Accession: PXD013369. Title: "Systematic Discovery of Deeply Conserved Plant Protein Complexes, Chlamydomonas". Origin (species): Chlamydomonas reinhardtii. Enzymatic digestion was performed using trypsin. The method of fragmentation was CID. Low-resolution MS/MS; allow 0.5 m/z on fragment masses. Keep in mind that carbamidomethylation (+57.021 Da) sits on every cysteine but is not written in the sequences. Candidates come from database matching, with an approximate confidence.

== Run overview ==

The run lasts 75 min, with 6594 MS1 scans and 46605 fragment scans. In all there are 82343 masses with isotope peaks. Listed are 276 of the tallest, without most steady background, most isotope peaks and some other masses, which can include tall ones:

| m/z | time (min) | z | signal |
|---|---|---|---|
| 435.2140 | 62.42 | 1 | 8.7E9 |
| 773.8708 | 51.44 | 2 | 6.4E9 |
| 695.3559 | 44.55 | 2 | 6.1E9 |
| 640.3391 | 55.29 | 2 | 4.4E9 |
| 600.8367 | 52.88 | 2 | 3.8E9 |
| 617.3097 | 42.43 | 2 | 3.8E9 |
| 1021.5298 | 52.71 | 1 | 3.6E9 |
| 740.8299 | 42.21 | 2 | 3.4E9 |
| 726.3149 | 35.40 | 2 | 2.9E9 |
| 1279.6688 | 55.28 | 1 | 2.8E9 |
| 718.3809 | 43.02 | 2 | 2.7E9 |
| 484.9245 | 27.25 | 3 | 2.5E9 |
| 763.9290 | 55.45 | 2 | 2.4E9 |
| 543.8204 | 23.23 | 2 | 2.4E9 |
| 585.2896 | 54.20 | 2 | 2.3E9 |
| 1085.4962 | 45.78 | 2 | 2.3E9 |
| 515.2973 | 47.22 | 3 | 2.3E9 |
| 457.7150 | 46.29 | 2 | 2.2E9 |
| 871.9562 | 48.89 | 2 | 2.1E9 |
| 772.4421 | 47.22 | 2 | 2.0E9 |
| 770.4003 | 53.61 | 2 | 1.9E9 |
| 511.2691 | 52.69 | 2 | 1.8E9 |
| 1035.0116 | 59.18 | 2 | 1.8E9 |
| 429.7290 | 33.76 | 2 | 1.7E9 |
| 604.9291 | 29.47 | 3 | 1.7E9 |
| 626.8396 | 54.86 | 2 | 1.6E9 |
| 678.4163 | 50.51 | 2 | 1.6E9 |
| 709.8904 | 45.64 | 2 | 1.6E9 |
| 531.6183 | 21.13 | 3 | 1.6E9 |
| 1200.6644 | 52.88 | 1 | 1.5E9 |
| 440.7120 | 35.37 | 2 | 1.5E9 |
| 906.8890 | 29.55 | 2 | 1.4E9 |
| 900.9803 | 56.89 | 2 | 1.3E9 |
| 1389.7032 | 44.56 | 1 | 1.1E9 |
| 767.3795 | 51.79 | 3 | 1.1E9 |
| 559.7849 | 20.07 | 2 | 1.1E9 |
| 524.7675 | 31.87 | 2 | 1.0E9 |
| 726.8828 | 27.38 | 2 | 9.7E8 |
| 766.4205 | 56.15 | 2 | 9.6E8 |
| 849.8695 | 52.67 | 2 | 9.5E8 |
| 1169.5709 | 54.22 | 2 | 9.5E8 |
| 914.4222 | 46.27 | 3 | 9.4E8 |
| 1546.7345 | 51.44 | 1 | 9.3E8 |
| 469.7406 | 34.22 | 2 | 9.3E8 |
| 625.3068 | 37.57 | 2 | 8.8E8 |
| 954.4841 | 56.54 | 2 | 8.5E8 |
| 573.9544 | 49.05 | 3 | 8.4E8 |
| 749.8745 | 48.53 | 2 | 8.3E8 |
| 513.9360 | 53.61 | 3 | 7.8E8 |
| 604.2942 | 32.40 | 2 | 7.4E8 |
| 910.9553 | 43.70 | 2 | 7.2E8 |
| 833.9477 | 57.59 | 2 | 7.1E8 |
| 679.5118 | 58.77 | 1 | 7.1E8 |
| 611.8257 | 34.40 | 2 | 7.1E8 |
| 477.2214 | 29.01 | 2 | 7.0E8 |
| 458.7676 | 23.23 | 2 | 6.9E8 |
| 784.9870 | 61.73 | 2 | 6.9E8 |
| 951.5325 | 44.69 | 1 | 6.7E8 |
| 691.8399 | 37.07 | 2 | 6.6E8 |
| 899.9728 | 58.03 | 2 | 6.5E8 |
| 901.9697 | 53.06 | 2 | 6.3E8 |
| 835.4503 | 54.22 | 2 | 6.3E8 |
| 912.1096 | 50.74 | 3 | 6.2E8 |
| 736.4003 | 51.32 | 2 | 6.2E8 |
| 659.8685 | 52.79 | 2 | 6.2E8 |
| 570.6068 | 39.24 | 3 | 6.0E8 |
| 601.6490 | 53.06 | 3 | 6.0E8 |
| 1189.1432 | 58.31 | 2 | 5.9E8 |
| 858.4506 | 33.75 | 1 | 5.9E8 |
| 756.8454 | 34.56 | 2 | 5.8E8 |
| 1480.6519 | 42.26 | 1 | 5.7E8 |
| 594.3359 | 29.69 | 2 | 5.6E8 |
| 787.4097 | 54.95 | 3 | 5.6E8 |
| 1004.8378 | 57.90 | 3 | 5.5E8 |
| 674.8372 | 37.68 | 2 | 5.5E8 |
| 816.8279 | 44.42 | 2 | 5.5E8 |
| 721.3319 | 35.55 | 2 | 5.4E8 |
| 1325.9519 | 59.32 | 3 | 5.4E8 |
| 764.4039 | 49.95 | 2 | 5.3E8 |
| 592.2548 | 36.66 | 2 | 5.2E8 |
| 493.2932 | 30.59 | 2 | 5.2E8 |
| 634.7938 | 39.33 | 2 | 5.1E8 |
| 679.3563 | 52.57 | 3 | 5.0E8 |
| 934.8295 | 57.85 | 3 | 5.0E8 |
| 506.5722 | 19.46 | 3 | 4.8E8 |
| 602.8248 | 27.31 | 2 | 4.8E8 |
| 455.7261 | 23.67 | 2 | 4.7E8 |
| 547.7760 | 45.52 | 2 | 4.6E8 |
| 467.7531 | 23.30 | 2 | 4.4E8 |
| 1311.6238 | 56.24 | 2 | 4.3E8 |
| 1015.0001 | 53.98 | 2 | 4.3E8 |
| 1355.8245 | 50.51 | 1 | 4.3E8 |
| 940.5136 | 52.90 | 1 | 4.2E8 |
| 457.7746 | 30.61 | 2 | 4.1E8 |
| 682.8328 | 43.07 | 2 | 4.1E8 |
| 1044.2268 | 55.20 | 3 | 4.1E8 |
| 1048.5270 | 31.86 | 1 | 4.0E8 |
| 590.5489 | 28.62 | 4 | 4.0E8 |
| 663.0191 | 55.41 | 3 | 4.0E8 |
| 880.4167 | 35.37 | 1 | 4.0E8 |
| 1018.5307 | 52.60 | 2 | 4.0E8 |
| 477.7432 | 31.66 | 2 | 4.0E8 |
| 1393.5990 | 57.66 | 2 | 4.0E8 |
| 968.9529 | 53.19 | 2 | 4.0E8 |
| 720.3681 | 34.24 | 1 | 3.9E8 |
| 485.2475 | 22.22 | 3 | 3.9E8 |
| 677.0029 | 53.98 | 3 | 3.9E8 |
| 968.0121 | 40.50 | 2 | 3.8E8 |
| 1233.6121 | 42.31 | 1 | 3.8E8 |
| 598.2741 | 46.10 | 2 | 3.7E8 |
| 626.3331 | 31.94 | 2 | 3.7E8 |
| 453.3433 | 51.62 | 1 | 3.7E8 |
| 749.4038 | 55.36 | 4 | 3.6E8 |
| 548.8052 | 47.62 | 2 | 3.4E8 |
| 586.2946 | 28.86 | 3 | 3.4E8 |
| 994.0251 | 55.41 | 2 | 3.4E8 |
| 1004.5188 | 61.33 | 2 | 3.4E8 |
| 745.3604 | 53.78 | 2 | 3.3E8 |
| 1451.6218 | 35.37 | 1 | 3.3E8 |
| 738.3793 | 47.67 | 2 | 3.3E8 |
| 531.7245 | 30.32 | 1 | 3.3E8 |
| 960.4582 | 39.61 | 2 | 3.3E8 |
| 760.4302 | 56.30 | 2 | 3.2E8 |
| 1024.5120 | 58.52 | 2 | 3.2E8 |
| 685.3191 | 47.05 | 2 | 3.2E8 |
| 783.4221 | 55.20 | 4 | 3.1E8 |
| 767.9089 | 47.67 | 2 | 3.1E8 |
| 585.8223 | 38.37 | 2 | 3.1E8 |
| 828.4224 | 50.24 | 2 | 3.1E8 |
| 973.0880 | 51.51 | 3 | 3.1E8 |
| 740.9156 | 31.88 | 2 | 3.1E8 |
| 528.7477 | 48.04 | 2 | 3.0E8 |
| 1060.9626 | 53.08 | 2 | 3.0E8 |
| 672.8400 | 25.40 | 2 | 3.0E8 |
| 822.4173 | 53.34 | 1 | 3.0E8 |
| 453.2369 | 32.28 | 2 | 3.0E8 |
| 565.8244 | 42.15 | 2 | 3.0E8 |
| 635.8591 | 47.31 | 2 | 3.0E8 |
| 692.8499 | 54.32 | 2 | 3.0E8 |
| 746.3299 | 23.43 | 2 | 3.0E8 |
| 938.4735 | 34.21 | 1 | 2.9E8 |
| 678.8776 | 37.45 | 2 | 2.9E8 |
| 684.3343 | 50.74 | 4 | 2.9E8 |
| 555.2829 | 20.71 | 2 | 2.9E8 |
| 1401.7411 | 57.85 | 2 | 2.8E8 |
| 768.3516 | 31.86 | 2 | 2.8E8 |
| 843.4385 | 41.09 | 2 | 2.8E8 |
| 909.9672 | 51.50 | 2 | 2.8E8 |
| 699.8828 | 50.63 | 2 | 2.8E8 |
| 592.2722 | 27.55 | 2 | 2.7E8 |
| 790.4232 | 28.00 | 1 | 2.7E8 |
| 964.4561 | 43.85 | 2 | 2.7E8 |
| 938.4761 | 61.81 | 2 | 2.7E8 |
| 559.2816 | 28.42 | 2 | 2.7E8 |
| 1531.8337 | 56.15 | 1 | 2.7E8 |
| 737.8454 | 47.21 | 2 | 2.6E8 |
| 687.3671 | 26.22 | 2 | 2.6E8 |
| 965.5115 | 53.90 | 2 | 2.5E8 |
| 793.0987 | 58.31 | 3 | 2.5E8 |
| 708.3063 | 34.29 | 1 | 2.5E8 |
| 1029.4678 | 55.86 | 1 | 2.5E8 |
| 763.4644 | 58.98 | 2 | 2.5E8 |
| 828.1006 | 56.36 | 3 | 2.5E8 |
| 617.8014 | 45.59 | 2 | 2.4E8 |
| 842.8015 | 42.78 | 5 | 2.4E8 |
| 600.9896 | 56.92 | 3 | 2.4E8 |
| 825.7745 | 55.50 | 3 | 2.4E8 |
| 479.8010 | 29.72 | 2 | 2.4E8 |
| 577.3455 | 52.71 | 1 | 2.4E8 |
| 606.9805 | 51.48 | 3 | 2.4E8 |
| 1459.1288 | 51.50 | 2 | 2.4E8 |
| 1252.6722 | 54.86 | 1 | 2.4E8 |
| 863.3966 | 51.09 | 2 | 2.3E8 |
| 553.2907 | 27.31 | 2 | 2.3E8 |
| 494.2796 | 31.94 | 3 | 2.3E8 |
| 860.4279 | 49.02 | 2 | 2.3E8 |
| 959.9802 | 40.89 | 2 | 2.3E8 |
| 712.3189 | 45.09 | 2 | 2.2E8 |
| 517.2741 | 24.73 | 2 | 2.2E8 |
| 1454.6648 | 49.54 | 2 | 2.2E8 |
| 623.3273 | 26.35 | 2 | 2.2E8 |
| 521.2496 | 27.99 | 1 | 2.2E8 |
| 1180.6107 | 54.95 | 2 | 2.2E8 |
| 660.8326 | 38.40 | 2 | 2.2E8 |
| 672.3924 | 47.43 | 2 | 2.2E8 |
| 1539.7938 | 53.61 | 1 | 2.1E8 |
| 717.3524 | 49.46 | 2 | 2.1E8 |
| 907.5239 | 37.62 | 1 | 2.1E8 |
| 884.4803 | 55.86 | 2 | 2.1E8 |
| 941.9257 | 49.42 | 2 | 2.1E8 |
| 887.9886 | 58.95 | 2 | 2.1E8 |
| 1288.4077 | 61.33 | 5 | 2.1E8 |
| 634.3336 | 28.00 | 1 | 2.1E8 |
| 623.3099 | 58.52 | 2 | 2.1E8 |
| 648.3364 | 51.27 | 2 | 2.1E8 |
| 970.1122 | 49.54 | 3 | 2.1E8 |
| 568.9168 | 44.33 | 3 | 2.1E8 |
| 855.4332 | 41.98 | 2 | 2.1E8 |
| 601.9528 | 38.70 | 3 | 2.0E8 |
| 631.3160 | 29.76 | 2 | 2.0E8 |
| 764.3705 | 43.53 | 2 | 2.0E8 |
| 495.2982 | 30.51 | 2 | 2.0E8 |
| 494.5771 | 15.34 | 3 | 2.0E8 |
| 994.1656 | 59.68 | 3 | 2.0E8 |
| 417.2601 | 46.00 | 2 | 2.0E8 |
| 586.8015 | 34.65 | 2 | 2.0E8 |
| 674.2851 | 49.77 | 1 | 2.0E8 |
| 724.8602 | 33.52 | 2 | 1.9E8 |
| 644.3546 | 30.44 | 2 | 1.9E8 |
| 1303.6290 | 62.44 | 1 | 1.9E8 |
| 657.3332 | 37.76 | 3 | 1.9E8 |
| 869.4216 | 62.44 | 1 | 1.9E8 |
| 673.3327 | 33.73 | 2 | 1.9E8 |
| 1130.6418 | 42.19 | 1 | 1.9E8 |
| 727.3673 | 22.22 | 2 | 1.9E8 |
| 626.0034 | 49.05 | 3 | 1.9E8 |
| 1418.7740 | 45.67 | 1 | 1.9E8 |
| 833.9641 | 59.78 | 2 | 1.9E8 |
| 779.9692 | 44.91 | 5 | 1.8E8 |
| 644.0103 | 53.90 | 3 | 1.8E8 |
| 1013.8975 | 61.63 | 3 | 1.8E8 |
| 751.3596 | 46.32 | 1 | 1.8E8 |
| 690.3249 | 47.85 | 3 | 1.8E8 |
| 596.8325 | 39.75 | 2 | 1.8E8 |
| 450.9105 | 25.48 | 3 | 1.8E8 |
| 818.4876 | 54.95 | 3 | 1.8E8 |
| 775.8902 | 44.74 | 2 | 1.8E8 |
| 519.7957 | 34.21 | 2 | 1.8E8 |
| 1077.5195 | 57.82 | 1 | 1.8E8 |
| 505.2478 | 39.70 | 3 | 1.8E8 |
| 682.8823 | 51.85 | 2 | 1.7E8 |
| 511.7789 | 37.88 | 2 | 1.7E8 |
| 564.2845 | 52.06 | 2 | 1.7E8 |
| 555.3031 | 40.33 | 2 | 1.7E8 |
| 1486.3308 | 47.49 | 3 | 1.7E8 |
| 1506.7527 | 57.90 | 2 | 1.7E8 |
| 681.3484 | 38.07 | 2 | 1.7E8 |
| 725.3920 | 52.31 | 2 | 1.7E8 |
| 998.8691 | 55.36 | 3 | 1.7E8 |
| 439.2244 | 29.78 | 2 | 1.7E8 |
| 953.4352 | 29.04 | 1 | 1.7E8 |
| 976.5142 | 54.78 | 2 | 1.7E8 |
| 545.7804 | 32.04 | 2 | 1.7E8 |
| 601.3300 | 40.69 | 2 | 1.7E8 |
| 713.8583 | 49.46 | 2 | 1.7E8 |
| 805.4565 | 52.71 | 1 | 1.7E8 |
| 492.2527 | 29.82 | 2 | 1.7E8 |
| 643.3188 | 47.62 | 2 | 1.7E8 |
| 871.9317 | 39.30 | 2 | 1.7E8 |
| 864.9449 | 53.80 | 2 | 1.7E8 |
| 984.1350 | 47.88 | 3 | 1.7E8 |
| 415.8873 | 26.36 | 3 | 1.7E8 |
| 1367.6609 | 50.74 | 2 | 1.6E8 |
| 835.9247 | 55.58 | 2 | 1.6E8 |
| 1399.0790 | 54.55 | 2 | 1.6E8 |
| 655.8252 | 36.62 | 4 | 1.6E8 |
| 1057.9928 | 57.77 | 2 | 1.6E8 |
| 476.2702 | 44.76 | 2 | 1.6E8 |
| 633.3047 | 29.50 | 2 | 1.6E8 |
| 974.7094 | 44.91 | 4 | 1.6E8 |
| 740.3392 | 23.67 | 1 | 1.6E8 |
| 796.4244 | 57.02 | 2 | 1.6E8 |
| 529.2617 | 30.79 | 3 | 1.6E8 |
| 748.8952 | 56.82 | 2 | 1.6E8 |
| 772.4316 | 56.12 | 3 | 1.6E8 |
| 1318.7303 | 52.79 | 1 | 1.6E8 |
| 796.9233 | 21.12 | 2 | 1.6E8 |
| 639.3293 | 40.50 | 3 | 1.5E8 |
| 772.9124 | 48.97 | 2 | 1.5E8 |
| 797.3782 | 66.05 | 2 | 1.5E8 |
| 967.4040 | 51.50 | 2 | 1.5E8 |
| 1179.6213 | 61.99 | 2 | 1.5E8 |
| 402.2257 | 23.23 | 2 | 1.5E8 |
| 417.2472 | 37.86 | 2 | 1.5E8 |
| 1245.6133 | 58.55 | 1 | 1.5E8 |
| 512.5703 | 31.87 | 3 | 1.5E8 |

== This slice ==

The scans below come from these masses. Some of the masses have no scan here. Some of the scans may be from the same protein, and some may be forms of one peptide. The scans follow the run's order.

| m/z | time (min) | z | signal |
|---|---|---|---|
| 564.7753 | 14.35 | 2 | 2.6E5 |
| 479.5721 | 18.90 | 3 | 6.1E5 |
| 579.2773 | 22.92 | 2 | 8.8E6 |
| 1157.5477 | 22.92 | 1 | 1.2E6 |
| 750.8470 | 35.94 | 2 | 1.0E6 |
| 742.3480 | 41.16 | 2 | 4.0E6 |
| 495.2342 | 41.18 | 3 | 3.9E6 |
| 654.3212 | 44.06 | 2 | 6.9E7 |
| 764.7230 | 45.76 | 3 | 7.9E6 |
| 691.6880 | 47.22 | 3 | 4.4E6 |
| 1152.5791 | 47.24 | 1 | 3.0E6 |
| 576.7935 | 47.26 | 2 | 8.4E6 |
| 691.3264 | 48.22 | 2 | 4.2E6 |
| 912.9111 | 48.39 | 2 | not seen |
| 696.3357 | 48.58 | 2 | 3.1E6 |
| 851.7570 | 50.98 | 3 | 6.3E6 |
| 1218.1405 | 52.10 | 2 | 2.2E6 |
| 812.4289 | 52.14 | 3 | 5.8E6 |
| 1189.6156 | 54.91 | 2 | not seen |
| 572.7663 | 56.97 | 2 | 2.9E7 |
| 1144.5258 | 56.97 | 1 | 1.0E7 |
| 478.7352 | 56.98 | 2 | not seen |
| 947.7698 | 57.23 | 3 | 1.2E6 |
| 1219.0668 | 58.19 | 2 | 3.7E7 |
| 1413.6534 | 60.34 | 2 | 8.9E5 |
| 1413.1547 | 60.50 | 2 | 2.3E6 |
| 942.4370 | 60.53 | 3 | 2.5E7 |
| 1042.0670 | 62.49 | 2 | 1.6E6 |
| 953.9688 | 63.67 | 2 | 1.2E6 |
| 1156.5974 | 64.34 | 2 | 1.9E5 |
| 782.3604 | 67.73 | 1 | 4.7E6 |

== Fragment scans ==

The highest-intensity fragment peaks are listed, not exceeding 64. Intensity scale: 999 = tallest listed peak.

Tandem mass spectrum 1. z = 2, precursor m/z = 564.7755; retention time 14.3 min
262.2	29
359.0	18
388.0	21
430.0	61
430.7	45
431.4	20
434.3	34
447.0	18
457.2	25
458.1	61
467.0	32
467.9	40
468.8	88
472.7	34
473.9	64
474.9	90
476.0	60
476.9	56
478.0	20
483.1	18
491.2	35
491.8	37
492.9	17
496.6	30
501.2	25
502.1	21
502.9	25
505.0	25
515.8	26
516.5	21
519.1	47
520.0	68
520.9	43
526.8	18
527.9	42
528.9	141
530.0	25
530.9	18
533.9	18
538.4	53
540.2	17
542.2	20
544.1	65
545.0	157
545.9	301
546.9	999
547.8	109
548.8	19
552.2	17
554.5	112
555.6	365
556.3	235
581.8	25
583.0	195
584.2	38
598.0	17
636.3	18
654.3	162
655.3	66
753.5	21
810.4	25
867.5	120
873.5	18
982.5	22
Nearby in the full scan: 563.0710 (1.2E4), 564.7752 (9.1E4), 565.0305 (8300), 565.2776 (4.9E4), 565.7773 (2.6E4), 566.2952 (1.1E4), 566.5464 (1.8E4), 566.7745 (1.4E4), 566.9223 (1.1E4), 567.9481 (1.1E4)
Labelled peaks:
583.0	y5
654.3	y6
867.5	y9
474.9	b5
545.9	b6
458.1	b5-NH3
527.9	b6-H2O
528.9	b6-NH3
555.6	parent-H2O++
530.0	b6-NH3 iso1
655.3	y6 iso1
Putative IDs:
  FNGGVAPDHSK [99%]

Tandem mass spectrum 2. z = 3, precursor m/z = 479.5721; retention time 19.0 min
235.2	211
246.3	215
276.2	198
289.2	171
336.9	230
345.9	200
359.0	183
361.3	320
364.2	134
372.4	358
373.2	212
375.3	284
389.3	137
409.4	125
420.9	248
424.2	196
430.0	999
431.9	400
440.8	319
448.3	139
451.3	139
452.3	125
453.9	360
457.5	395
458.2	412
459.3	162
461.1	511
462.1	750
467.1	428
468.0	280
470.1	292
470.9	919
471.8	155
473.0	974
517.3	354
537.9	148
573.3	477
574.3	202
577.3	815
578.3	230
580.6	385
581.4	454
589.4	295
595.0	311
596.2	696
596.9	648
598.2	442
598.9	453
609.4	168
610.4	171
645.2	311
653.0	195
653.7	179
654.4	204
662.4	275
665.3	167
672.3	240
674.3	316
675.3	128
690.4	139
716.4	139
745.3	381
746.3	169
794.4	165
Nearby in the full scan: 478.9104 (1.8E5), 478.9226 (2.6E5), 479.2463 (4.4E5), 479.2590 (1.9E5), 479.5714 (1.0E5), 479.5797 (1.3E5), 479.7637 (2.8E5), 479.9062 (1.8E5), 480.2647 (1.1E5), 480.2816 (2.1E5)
Labelled peaks: no assignments
Putative IDs: unidentified

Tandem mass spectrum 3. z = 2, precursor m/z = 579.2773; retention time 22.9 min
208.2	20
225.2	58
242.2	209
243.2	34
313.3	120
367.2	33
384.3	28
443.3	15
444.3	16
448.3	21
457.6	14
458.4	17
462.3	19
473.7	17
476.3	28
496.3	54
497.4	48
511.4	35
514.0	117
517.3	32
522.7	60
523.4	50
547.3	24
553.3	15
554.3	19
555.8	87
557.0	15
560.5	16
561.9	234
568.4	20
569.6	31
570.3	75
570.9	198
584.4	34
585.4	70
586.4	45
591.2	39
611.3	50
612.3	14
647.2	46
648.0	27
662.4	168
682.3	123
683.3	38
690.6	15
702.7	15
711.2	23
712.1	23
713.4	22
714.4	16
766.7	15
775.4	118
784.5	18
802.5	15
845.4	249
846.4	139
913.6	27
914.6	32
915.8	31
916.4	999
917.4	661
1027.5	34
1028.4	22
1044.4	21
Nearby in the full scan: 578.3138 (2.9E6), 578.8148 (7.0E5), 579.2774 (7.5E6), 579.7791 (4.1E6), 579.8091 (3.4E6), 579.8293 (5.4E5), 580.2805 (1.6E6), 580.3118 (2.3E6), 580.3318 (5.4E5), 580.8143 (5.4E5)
Labelled peaks:
367.2	y3
496.3	y4
611.3	y5
682.3	y6
845.4	y7
916.4	y8
1044.4	y9
522.7	y9++
242.2	b2
313.3	b3
476.3	b4
547.3	b5
662.4	b6
1027.5	y9-NH3
514.0	y9-H2O++
225.2	b2-NH3
448.3	a4
570.3	parent-H2O++
612.3	y5 iso1
683.3	y6 iso1
846.4	y7 iso1
917.4	y8 iso1
1028.4	y9-NH3 iso1
Putative IDs:
  IQAYADEGYK [99%]

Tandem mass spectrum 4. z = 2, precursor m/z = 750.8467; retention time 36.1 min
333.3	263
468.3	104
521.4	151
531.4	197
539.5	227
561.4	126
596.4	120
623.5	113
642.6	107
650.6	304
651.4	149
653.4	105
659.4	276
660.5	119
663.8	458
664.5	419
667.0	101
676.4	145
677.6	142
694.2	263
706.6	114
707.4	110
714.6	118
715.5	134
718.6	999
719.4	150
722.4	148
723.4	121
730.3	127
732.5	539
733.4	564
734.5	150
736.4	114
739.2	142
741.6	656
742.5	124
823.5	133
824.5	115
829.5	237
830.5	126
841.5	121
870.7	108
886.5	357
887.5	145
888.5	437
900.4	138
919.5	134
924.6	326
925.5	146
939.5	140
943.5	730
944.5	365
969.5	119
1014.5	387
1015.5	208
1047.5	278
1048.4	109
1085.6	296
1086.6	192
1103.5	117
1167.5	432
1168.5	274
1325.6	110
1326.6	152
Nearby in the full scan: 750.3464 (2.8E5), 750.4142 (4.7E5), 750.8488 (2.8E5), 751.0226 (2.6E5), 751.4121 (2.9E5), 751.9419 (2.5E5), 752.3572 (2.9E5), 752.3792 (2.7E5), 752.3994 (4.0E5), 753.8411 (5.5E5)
Labelled peaks:
333.3	y2
561.4	y4
676.4	y5
919.5	y7
939.5	b9
1167.5	b11
659.4	y5-NH3
741.6	parent-H2O++
660.5	y5-NH3 iso1
1168.5	b11 iso1
Putative IDs:
  SGAM(+15.99)FAKDDLDWK picked at isotope +1 [60%]

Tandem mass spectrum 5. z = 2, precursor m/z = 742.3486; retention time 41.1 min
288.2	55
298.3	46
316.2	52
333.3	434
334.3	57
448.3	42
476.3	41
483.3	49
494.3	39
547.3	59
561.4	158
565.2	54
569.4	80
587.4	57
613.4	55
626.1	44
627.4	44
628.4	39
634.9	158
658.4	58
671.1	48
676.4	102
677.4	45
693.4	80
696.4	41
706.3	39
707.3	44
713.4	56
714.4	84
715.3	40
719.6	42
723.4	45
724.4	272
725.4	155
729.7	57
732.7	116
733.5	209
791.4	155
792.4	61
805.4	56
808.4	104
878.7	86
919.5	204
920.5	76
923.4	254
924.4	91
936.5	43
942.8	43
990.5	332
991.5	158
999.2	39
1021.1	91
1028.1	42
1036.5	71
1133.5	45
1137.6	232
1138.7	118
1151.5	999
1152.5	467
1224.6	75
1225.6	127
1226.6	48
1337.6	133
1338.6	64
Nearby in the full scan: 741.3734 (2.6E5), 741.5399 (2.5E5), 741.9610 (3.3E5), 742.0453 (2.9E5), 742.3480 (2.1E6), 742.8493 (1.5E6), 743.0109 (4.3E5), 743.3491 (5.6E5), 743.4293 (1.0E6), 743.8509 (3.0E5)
Labelled peaks:
333.3	y2
448.3	y3
561.4	y4
676.4	y5
791.4	y6
919.5	y7
990.5	y8
1137.6	y9
569.4	y9++
634.9	y10++
494.3	b5
565.2	b6
693.4	b7
808.4	b8
923.4	b9
1036.5	b10
1151.5	b11
1337.6	b12
316.2	y2-NH3
658.4	y5-H2O
476.3	b5-H2O
547.3	b6-H2O
1133.5	b11-H2O
733.5	parent-H2O++
677.4	y5 iso1
792.4	y6 iso1
920.5	y7 iso1
924.4	b9 iso1
991.5	y8 iso1
1138.7	y9 iso1
1152.5	b11 iso1
1338.6	b12 iso1
Putative IDs:
  SGAMFAKDDLDWK [99%]

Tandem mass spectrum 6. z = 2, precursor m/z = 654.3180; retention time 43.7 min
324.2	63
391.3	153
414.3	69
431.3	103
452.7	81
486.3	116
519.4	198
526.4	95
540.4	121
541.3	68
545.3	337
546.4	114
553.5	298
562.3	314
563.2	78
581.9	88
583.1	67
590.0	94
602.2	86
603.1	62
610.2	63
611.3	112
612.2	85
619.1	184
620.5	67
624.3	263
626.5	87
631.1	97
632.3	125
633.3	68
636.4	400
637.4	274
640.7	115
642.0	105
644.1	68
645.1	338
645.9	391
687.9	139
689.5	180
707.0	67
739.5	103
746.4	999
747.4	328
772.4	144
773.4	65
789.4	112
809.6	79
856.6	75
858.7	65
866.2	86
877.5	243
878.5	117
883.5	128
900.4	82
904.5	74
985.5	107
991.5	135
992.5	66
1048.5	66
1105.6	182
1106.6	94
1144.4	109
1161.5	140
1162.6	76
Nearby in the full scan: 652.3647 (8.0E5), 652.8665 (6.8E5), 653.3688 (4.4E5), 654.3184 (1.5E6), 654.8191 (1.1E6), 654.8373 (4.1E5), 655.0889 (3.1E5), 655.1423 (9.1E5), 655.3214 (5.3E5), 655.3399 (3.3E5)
Labelled peaks:
391.3	y3
519.4	y4
632.3	y5
689.5	y6
746.4	y7
877.5	y8
991.5	y9
1105.6	y10
553.5	y10++
431.3	b4
562.3	b5
789.4	b8
1048.5	b10
1161.5	b11
545.3	b5-NH3
602.2	b6-NH3
900.4	b9-NH3
1144.4	b11-NH3
619.1	b6 or y11++
645.1	parent-H2O++
546.4	b5-NH3 iso1
563.2	b5 iso1
633.3	y5 iso1
747.4	y7 iso1
878.5	y8 iso1
992.5	y9 iso1
1106.6	y10 iso1
1162.6	b11 iso1
Putative IDs:
  AMNNMGGLQMLK [99%]

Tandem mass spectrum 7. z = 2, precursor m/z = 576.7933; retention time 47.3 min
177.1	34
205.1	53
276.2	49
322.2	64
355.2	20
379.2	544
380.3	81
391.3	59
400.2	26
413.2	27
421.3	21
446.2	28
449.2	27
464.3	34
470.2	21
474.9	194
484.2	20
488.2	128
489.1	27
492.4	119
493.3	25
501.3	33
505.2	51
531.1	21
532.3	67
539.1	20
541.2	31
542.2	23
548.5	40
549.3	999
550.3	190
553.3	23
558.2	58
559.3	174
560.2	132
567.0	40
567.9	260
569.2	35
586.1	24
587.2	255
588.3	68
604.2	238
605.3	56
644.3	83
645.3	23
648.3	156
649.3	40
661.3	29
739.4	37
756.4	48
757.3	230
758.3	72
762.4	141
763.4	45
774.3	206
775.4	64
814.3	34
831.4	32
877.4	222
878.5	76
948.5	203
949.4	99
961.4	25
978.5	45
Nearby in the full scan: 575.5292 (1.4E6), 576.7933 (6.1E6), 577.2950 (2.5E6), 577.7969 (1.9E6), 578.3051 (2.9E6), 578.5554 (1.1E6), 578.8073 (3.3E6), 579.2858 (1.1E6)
Labelled peaks:
322.2	y2
379.2	y3
492.4	y4
549.3	y5
648.3	y6
762.4	y7
877.4	y8
948.5	y9
474.9	y9++
205.1	b2
276.2	b3
391.3	b4
505.2	b5
604.2	b6
661.3	b7
774.3	b8
831.4	b9
978.5	b10
532.3	y5-NH3
488.2	b5-NH3
587.2	b6-NH3
644.3	b7-NH3
756.4	b8-H2O
757.3	b8-NH3
814.3	b9-NH3
961.4	b10-NH3
177.1	a2
567.9	parent-H2O++
380.3	y3 iso1
489.1	b5-NH3 iso1
493.3	y4 iso1
550.3	y5 iso1
588.3	b6-NH3 iso1
605.3	b6 iso1
645.3	b7-NH3 iso1
649.3	y6 iso1
758.3	b8-NH3 iso1
763.4	y7 iso1
775.4	b8 iso1
878.5	y8 iso1
949.4	y9 iso1
Putative IDs:
  GFADNVGIGFR [99%]

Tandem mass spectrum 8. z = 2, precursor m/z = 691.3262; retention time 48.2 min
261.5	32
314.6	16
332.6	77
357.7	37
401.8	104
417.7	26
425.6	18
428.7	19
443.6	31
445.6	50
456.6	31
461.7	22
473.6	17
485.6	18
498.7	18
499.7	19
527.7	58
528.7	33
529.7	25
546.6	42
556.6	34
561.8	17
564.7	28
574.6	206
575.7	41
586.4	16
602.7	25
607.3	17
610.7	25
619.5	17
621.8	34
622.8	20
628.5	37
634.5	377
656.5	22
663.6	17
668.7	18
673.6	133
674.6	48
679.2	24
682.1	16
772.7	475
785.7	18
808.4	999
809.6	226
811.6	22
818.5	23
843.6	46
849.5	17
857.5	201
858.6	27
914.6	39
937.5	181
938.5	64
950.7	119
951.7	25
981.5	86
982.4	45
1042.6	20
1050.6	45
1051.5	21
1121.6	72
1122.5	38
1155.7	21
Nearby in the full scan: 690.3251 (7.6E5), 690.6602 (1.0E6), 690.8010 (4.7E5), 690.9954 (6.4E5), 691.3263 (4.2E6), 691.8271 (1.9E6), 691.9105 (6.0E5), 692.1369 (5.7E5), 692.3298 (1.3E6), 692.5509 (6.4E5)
Labelled peaks:
808.4	y6
937.5	y7
1121.6	y9
574.6	b5
818.5	b7
981.5	b8
575.7	b5 iso1
809.6	y6 iso1
938.5	y7 iso1
982.4	b8 iso1
1122.5	y9 iso1
Putative IDs:
  MEALEPFYPER [99%]

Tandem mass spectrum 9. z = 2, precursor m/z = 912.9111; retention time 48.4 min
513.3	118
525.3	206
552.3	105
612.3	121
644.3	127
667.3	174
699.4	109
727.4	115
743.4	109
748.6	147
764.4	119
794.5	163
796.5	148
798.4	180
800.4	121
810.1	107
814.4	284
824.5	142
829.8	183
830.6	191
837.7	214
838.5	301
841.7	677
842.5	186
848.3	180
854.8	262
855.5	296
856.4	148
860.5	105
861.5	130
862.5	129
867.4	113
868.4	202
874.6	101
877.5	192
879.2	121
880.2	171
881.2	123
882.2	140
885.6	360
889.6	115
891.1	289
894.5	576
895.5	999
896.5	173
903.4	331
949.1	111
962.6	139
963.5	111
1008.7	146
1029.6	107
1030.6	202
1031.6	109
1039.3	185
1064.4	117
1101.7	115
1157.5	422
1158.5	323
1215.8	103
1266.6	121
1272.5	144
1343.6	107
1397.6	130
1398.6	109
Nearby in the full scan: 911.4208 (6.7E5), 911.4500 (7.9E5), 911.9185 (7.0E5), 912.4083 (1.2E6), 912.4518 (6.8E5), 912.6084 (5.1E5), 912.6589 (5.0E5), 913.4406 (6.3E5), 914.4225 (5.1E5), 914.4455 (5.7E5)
Labelled peaks:
1157.5	y10
1272.5	y11
1343.6	y12
841.7	y15++
552.3	b6
667.3	b7
764.4	b8
1064.4	b11
1266.6	b13
1397.6	b14
903.4	parent-H2O++
1158.5	y10 iso1
1398.6	b14 iso1
Putative IDs:
  AAPQIADPGKDMAMNFM(+15.99) picked at isotope +1 [80%]
  AAPQIADPGKDMAM(+15.99)NFM picked at isotope +1 [15%]
Too few site-determining ions to place the modification firmly.

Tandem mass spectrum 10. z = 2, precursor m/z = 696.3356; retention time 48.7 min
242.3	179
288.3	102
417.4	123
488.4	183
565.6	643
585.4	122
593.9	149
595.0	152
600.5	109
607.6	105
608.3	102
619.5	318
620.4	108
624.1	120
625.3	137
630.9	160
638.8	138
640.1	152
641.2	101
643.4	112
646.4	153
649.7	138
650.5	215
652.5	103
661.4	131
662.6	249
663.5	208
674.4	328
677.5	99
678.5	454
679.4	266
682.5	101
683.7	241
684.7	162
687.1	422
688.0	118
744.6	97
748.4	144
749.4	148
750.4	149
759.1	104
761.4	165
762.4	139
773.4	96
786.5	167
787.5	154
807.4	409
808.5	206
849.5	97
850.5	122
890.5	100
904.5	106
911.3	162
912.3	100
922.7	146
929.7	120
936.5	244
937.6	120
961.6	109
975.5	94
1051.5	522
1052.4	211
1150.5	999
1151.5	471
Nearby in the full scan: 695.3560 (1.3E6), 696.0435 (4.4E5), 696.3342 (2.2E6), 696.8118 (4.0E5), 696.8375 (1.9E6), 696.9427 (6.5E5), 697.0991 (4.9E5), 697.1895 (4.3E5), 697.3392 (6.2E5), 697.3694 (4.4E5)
Labelled peaks:
288.3	y2
417.4	y3
488.4	y4
619.5	y5
750.4	y6
807.4	y7
936.5	y8
1051.5	y9
1150.5	y10
242.3	b2
585.4	b5
773.4	b7
904.5	b8
975.5	b9
625.3	b6-NH3
687.1	parent-H2O++
620.4	y5 iso1
808.5	y7 iso1
937.6	y8 iso1
1052.4	y9 iso1
1151.5	y10 iso1
Putative IDs:
  LQVDEGMMAELR [99%]

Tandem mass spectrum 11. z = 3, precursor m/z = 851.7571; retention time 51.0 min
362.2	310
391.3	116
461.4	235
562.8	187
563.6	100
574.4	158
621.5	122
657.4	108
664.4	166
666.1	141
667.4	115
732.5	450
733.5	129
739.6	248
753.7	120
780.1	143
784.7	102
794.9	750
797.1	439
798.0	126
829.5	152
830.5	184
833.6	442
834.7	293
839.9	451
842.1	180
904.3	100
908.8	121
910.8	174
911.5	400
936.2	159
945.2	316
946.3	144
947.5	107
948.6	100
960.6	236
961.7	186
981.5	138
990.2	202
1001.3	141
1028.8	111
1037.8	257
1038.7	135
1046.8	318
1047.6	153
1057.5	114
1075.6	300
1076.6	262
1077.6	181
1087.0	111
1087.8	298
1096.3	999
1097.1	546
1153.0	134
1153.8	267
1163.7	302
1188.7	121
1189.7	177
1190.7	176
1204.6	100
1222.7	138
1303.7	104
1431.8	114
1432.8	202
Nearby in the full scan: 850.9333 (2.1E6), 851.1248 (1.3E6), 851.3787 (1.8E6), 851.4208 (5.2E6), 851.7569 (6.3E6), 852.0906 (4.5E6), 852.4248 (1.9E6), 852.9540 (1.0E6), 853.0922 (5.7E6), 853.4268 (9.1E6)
Labelled peaks:
362.2	y3
461.4	y4
574.4	y5
732.5	y7
960.6	y9
1222.7	y11
945.2	y18++
664.4	b6
1188.7	b11
666.1	b13++
797.1	b15++
990.2	b19++
1046.8	b20++
1096.3	b21++
829.5	y8-H2O
830.5	y8-NH3
1057.5	b10-H2O
621.5	b12-H2O++
1037.8	b20-H2O++
739.6	y14++ or b14++
1075.6	b10 or y10
733.5	y7 iso1
Putative IDs:
  EYGDAQPADKIAAFDLDGTLVNTK picked at isotope +1 [99%]

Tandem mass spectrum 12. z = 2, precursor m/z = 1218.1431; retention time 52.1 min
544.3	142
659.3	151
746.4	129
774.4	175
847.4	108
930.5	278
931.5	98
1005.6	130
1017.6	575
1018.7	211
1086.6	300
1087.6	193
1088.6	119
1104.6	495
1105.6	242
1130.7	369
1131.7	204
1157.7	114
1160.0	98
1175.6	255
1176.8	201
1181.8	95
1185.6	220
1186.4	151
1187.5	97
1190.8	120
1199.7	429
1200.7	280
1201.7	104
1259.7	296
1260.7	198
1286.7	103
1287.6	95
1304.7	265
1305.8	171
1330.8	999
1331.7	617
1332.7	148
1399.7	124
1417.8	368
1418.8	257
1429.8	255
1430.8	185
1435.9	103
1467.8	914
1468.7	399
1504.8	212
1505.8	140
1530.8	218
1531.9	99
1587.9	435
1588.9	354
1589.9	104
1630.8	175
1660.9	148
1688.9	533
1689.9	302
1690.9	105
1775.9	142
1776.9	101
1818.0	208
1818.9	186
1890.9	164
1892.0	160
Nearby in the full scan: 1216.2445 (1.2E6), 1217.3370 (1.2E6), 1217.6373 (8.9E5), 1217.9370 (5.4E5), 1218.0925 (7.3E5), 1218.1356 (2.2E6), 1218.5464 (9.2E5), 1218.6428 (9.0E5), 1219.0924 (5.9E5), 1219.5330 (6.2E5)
Labelled peaks:
544.3	y6
659.3	y7
774.4	y8
930.5	y10
1017.6	y11
1130.7	y12
1259.7	y13
1330.8	y14
1429.8	y15
1530.8	y16
1587.9	y17
1688.9	y18
1818.0	y19
746.4	b6
847.4	b7
1005.6	b9
1104.6	b10
1175.6	b11
1304.7	b12
1417.8	b13
1504.8	b14
1660.9	b16
1775.9	b17
1890.9	b18
1086.6	b10-H2O
1157.7	b11-H2O
1286.7	b12-H2O
1399.7	b13-H2O
931.5	y10 iso1
1018.7	y11 iso1
1105.6	b10 iso1
1131.7	y12 iso1
1176.8	b11 iso1
1260.7	y13 iso1
1287.6	b12-H2O iso1
1305.8	b12 iso1
1331.7	y14 iso1
1418.8	b13 iso1
1430.8	y15 iso1
1505.8	b14 iso1
1531.9	y16 iso1
1588.9	y17 iso1
1689.9	y18 iso1
1776.9	b17 iso1
1818.9	y19 iso1
1892.0	b18 iso1
Putative IDs:
  VKEFLETGTVAELSGVDDLAGVGK picked at isotope +1 [99%]

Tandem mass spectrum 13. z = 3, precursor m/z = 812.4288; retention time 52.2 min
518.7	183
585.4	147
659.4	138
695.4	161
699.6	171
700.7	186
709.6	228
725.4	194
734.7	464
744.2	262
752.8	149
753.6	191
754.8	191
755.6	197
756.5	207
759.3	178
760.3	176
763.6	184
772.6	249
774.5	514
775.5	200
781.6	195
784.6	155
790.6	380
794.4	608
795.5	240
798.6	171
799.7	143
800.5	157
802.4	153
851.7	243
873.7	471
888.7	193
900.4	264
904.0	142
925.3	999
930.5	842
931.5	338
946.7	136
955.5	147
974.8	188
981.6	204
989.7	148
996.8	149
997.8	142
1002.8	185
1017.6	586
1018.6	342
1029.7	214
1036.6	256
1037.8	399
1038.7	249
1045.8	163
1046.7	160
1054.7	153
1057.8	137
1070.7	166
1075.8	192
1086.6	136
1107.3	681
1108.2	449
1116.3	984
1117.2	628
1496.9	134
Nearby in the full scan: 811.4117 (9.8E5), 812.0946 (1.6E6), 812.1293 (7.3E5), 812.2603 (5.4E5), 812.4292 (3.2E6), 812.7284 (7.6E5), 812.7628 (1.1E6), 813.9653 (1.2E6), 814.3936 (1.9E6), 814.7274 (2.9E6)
Labelled peaks:
659.4	y7
774.5	y8
873.7	y9
930.5	y10
1017.6	y11
794.4	y17++
709.6	b13++
752.8	b14++
781.6	b15++
888.7	b17++
1002.8	b19++
1116.3	b22++
756.5	y8-H2O
1086.6	b10-H2O
700.7	b13-H2O++
772.6	b15-H2O++
1057.8	b21-H2O++
1107.3	b22-H2O++
775.5	y8 iso1
931.5	y10 iso1
1018.6	y11 iso1
Putative IDs:
  VKEFLETGTVAELSGVDDLAGVGK picked at isotope +1 [90%]

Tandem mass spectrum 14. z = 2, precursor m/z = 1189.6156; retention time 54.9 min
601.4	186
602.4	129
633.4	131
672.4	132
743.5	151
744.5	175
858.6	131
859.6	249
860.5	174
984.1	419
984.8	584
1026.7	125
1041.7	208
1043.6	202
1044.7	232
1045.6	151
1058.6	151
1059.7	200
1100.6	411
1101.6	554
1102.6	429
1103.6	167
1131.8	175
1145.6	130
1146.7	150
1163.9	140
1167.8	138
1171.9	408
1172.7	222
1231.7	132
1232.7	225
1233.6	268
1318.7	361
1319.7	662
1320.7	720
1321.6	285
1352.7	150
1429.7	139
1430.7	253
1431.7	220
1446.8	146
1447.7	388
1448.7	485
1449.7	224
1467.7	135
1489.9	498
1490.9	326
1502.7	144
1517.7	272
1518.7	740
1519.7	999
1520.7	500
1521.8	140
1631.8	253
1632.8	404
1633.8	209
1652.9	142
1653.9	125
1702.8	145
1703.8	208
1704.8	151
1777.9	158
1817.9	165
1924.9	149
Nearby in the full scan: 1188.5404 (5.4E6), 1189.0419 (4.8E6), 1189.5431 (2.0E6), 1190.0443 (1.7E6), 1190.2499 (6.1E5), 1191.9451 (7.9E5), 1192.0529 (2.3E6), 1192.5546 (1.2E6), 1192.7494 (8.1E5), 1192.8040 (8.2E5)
Labelled peaks:
633.4	y5
1044.7	y9
1131.8	y10
1489.9	y13
1652.9	y14
984.1	y17++
1632.8	b15
1026.7	y9-H2O
1045.6	y9 iso1
1490.9	y13 iso1
1633.8	b15 iso1
1653.9	y14 iso1
Putative IDs:
  LLANPGCYPTCSQLGLYPLLK [80%]

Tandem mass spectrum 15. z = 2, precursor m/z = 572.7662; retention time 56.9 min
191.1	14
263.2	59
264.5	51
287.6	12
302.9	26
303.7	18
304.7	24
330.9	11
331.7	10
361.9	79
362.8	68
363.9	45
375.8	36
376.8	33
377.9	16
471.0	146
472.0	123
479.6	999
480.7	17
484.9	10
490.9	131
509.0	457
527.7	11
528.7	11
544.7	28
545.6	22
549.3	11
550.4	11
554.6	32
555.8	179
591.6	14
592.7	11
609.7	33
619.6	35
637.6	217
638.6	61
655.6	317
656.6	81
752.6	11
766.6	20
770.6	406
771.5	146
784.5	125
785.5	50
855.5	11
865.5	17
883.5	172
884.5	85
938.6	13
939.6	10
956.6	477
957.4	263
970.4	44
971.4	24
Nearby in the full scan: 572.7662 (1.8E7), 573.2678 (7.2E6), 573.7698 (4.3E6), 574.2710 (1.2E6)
Labelled peaks:
655.6	y5
770.6	y6
956.6	y7
544.7	y8++
784.5	b6
883.5	b7
970.4	b8
619.6	b5-H2O
766.6	b6-H2O
637.6	b5 or y5-H2O
656.6	y5 iso1
771.5	y6 iso1
785.5	b6 iso1
884.5	b7 iso1
957.4	y7 iso1
971.4	b8 iso1
Putative IDs:
  GMWDFFVSR [99%]

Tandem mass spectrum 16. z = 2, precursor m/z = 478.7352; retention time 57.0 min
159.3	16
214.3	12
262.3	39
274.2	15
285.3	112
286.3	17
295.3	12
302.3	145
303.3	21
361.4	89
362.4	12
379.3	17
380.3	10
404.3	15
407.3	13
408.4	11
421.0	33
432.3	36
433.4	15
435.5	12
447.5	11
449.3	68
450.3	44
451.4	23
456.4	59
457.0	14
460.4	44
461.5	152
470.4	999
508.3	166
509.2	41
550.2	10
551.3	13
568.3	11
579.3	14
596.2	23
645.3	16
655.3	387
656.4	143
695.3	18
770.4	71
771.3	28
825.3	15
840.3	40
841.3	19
Relative to scan 15, the neutral mass is about 188.06 Da lighter. The peaks in common include that scan's y5 and y6. Shifted by that mass: scan 15's b6 to 596.2 (b4 here).
Labelled peaks:
262.3	y2
361.4	y3
508.3	y4
655.3	y5
770.4	y6
302.3	b2
449.3	b3
596.2	b4
362.4	y3 iso1
509.2	y4 iso1
656.4	y5 iso1
771.3	y6 iso1
Putative IDs:
  WDFFVSR [99%]

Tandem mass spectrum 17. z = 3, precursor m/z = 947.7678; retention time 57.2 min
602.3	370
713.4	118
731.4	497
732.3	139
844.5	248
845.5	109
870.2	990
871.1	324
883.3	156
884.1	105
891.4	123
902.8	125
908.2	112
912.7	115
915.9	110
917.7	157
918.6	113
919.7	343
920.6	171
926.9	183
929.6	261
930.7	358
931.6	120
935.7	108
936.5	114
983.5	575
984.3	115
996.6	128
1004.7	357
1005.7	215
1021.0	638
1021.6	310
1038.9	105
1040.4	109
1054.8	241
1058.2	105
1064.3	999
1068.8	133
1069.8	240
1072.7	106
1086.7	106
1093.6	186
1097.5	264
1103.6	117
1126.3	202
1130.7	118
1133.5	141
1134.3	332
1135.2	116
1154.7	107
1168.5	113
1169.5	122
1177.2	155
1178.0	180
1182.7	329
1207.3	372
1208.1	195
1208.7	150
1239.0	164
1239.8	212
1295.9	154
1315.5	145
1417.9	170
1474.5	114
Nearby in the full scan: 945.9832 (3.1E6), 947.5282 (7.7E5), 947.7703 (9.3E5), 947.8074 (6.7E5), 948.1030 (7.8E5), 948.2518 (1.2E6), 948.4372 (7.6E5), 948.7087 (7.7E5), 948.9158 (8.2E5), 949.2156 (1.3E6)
Labelled peaks:
1097.5	y8
1168.5	y9
1315.5	y10
870.2	y14++
919.7	y15++
1004.7	y17++
1133.5	y19++
1207.3	y20++
1103.6	b10
Putative IDs:
  IDSIM(+15.99)EELGVPVQVFACTMDDHYR [90%]

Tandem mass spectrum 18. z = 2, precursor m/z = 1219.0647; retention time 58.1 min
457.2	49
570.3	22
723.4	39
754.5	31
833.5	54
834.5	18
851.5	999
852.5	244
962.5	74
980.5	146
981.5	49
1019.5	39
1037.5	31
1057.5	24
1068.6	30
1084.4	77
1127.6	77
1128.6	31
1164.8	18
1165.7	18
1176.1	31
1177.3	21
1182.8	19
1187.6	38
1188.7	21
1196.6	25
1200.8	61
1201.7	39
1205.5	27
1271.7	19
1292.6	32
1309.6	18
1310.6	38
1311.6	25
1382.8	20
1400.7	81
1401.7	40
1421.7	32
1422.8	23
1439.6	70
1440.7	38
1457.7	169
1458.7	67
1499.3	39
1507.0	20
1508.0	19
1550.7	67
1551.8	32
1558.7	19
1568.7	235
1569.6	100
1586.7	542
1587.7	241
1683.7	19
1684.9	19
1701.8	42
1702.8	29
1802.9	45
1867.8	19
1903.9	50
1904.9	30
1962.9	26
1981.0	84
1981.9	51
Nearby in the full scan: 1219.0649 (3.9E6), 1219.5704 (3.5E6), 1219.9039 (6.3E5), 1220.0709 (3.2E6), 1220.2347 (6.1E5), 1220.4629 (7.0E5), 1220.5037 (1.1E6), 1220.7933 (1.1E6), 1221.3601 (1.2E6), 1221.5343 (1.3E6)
Labelled peaks:
457.2	y3
570.3	y4
754.5	y6
851.5	y7
1127.6	y9
1400.7	y11
1457.7	y12
1701.8	y14
1802.9	y15
1903.9	y16
1037.5	b10
1310.6	b12
1867.8	b17
1981.0	b18
1196.6	y10-H2O
1382.8	y11-H2O
1019.5	b10-H2O
1205.5	b11-H2O
1292.6	b12-H2O
1439.6	b13-H2O
1568.7	b14-H2O
1962.9	b18-H2O
980.5	y8 or b9
1586.7	y13 or b14
852.5	y7 iso1
1128.6	y9 iso1
1311.6	b12 iso1
1401.7	y11 iso1
1458.7	y12 iso1
1569.6	b14-H2O iso1
1702.8	y14 iso1
1904.9	y16 iso1
1981.9	b18 iso1
Putative IDs:
  SVEAFTTDEGWSFEPPSIFYK [99%]

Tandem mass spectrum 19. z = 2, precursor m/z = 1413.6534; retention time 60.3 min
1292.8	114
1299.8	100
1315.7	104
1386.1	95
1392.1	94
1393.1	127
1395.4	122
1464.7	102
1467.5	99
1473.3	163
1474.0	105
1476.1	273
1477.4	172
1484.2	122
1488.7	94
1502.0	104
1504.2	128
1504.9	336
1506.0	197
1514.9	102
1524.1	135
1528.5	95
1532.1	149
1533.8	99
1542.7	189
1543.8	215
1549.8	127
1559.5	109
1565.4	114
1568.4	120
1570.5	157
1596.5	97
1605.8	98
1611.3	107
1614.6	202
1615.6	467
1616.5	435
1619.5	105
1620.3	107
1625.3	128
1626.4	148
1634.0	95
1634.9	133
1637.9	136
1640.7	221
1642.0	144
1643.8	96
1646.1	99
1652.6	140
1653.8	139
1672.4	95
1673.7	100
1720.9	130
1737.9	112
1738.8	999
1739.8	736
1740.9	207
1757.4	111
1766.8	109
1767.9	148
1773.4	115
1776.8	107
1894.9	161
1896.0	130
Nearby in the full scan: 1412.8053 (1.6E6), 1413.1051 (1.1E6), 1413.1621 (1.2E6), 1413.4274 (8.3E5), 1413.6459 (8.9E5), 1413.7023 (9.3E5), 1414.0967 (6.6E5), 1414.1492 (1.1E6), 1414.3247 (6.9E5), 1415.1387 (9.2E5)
Labelled peaks:
1315.7	y10
1542.7	y12
1738.8	y14
1894.9	y16
1543.8	y12 iso1
1739.8	y14 iso1
1896.0	y16 iso1
Putative IDs:
  IDSIMEELGVPVQVFACTMDDHYR picked at isotope +1 [60%]

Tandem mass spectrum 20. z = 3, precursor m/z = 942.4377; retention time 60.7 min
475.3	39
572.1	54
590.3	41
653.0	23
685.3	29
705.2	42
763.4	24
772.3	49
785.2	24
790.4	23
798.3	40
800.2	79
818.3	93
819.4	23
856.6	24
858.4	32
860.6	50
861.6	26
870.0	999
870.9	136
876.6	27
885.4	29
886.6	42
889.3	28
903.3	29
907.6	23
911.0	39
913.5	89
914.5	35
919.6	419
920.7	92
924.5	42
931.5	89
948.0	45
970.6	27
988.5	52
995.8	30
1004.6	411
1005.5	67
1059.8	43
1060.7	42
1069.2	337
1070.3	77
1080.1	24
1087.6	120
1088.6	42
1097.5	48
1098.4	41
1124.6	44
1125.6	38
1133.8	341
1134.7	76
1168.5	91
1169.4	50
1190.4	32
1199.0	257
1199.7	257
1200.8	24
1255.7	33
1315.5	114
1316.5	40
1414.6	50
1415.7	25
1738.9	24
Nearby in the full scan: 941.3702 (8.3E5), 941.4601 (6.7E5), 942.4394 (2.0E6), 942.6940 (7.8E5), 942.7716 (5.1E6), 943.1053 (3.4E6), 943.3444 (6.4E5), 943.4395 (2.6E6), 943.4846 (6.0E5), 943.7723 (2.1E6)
Against scan 17, this peptide measures about 15.99 Da lighter. Shared peaks include that scan's y8, y9, y10, y14++, y15++, y17++ and y19++. Moved by the same mass, divided by the ion's charge: that scan's b10 to 1087.6, y20++ to 1199.0.
Labelled peaks:
475.3	y3
590.3	y4
705.2	y5
1097.5	y8
1168.5	y9
1315.5	y10
1414.6	y11
1738.9	y14
870.0	y14++
919.6	y15++
948.0	y16++
1004.6	y17++
1069.2	y18++
1133.8	y19++
1199.0	y20++
818.3	b7
931.5	b8
988.5	b9
1087.6	b10
1124.6	y19-H2O++
913.5	b8-H2O
790.4	a7
819.4	b7 iso1
914.5	b8-H2O iso1
1088.6	b10 iso1
1098.4	y8 iso1
1169.4	y9 iso1
1316.5	y10 iso1
1415.7	y11 iso1
Putative IDs:
  IDSIMEELGVPVQVFACTMDDHYR [99%]

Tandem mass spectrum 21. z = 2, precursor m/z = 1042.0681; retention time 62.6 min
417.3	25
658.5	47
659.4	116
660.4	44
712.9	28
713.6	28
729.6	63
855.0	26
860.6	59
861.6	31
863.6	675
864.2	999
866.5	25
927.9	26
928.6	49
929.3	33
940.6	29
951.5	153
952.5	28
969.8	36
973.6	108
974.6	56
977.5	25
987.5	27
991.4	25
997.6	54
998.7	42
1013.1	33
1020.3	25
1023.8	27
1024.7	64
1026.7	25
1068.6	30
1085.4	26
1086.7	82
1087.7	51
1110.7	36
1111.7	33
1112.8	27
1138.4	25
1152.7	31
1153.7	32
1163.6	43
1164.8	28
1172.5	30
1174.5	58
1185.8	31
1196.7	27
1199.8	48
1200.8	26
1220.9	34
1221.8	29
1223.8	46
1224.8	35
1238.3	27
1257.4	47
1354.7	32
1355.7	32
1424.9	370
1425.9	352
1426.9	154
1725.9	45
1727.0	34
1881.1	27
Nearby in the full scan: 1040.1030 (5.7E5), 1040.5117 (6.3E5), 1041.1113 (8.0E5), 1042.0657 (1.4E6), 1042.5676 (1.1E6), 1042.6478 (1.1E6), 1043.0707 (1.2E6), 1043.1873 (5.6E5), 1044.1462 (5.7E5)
Labelled peaks:
658.5	y7
729.6	y8
860.6	y9
973.6	y10
1086.7	y11
1199.8	y12
1424.9	y14
863.6	y17++
659.4	b6
997.6	b9
1110.7	b10
1223.8	b11
1354.7	b12
866.5	b8-H2O
660.4	b6 iso1
861.6	y9 iso1
974.6	y10 iso1
998.7	b9 iso1
1087.7	y11 iso1
1200.8	y12 iso1
1224.8	b11 iso1
1355.7	b12 iso1
Putative IDs:
  DLEPGFPQIILMAGLQGVGK [90%]

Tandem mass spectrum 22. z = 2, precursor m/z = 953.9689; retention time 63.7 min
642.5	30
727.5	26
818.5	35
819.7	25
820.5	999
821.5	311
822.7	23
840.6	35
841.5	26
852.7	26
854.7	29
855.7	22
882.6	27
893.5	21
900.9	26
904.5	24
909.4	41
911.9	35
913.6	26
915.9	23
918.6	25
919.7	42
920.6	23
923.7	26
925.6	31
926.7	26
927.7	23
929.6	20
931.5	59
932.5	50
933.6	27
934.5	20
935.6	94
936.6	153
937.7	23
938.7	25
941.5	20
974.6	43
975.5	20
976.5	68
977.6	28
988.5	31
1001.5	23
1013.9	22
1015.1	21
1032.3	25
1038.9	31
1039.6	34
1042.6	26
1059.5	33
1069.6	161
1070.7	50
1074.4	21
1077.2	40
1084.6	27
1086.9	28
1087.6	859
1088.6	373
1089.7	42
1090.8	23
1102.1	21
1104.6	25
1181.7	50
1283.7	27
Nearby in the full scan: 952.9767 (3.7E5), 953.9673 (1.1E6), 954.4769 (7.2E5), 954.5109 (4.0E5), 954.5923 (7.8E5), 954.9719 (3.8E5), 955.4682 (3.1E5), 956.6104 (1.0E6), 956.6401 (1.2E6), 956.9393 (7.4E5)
Against scan 20, this peptide measures about 918.37 Da lighter. The peaks in common include that scan's b7, b8, b9 and b10. Shifted by that mass: scan 20's y14 to 820.5 (y7 here).
Labelled peaks:
820.5	y7
976.5	y9
818.5	b7
931.5	b8
988.5	b9
1087.6	b10
1283.7	b12
913.6	b8-H2O
1069.6	b10-H2O
821.5	y7 iso1
977.6	y9 iso1
1070.7	b10-H2O iso1
1088.6	b10 iso1
Putative IDs:
  IDSIMEELGVPVQVFAC [85%]

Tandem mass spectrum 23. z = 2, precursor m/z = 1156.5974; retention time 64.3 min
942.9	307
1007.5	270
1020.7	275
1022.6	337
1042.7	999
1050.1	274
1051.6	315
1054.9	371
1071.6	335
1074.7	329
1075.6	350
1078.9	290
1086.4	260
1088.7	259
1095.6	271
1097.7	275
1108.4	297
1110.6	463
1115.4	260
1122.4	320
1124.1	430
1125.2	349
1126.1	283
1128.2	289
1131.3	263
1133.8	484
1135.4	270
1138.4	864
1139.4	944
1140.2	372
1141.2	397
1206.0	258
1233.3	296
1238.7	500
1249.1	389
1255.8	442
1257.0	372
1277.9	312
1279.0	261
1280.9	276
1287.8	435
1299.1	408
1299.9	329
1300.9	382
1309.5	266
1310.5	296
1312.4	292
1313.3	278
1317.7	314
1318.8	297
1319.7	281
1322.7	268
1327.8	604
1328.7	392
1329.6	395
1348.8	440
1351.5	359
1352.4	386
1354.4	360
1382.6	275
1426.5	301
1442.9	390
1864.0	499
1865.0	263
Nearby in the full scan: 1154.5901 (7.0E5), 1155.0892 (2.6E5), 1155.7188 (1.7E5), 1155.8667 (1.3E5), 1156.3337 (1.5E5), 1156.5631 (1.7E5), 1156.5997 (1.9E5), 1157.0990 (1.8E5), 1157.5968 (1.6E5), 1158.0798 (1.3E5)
Labelled peaks: no assignments
Putative IDs: unknown

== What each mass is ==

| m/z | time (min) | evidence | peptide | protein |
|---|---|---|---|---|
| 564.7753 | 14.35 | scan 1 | FNGGVAPDHSK | Crossover junction endonuclease MUS81-like HHH domain-containing protein (A0A2K3DDZ0) |
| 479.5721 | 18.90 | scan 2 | unknown | - |
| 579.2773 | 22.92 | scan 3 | IQAYADEGYK | Crossover junction endonuclease MUS81-like HHH domain-containing protein (A0A2K3DDZ0) |
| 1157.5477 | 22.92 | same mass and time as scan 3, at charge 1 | IQAYADEGYK | Crossover junction endonuclease MUS81-like HHH domain-containing protein (A0A2K3DDZ0) |
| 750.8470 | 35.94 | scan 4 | SGAM(+15.99)FAKDDLDWK picked at isotope +1 (uncertain) | Crossover junction endonuclease MUS81-like HHH domain-containing protein (A0A2K3DDZ0), if the peptide is right |
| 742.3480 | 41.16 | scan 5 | SGAMFAKDDLDWK | Crossover junction endonuclease MUS81-like HHH domain-containing protein (A0A2K3DDZ0) |
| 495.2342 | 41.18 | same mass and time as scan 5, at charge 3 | SGAMFAKDDLDWK | Crossover junction endonuclease MUS81-like HHH domain-containing protein (A0A2K3DDZ0) |
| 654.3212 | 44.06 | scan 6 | AMNNMGGLQMLK | signal-recognition-particle GTPase (A0A2K3D8M7) |
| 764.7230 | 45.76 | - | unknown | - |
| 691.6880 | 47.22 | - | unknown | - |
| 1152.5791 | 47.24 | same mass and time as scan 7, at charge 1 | GFADNVGIGFR | Crossover junction endonuclease MUS81-like HHH domain-containing protein (A0A2K3DDZ0) |
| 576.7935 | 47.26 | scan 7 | GFADNVGIGFR | Crossover junction endonuclease MUS81-like HHH domain-containing protein (A0A2K3DDZ0) |
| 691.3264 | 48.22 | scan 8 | MEALEPFYPER | signal-recognition-particle GTPase (A0A2K3D8M7) |
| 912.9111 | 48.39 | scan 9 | AAPQIADPGKDMAMNFM(+15.99) picked at isotope +1 (site uncertain) | Crossover junction endonuclease MUS81-like HHH domain-containing protein (A0A2K3DDZ0) |
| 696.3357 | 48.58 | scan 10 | LQVDEGMMAELR | signal-recognition-particle GTPase (A0A2K3D8M7) |
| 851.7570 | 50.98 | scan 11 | EYGDAQPADKIAAFDLDGTLVNTK picked at isotope +1 | Crossover junction endonuclease MUS81-like HHH domain-containing protein (A0A2K3DDZ0) |
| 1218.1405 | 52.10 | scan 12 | VKEFLETGTVAELSGVDDLAGVGK picked at isotope +1 | Crossover junction endonuclease MUS81-like HHH domain-containing protein (A0A2K3DDZ0) |
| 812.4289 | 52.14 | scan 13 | VKEFLETGTVAELSGVDDLAGVGK picked at isotope +1 | Crossover junction endonuclease MUS81-like HHH domain-containing protein (A0A2K3DDZ0) |
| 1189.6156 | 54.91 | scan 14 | LLANPGCYPTCSQLGLYPLLK (uncertain) | Probable N-acetyl-gamma-glutamyl-phosphate reductase, chloroplastic (A8J2X6), if the peptide is right |
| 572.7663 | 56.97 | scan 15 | GMWDFFVSR | Crossover junction endonuclease MUS81-like HHH domain-containing protein (A0A2K3DDZ0) |
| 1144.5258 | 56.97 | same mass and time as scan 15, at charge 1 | GMWDFFVSR | Crossover junction endonuclease MUS81-like HHH domain-containing protein (A0A2K3DDZ0) |
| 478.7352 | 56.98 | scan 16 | WDFFVSR | Crossover junction endonuclease MUS81-like HHH domain-containing protein (A0A2K3DDZ0) |
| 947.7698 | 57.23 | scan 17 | IDSIM(+15.99)EELGVPVQVFACTMDDHYR | Crossover junction endonuclease MUS81-like HHH domain-containing protein (A0A2K3DDZ0) |
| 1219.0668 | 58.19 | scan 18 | SVEAFTTDEGWSFEPPSIFYK | Crossover junction endonuclease MUS81-like HHH domain-containing protein (A0A2K3DDZ0) |
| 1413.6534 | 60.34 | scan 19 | IDSIMEELGVPVQVFACTMDDHYR picked at isotope +1 (uncertain) | Crossover junction endonuclease MUS81-like HHH domain-containing protein (A0A2K3DDZ0), if the peptide is right |
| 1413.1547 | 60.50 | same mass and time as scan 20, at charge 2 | IDSIMEELGVPVQVFACTMDDHYR | Crossover junction endonuclease MUS81-like HHH domain-containing protein (A0A2K3DDZ0) |
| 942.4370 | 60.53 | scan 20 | IDSIMEELGVPVQVFACTMDDHYR | Crossover junction endonuclease MUS81-like HHH domain-containing protein (A0A2K3DDZ0) |
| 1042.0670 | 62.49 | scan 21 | DLEPGFPQIILMAGLQGVGK | signal-recognition-particle GTPase (A0A2K3D8M7) |
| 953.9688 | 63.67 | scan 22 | IDSIMEELGVPVQVFAC | Crossover junction endonuclease MUS81-like HHH domain-containing protein (A0A2K3DDZ0) |
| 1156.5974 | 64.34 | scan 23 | unknown | - |
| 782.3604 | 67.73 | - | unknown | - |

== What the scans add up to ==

- Scans 1, 3, 5, 7, 9, 11, 12, 13, 15, 16, 17, 18, 20 and 22: 12 peptides of Crossover junction endonuclease MUS81-like HHH domain-containing protein (CHLRE_09g388726v5, A0A2K3DDZ0). These scans cover residues 53-110, 120-129, 155-178, 183-202, 222-232 and 330-370 of its 370 residues. Scans 4 and 19 may belong here too.
- Scans 6, 8, 10 and 21: 4 peptides of signal-recognition-particle GTPase (CHLRE_11g479750v5, A0A2K3D8M7). These scans cover residues 159-178, 259-270, 343-353 and 403-414 of its 549 residues.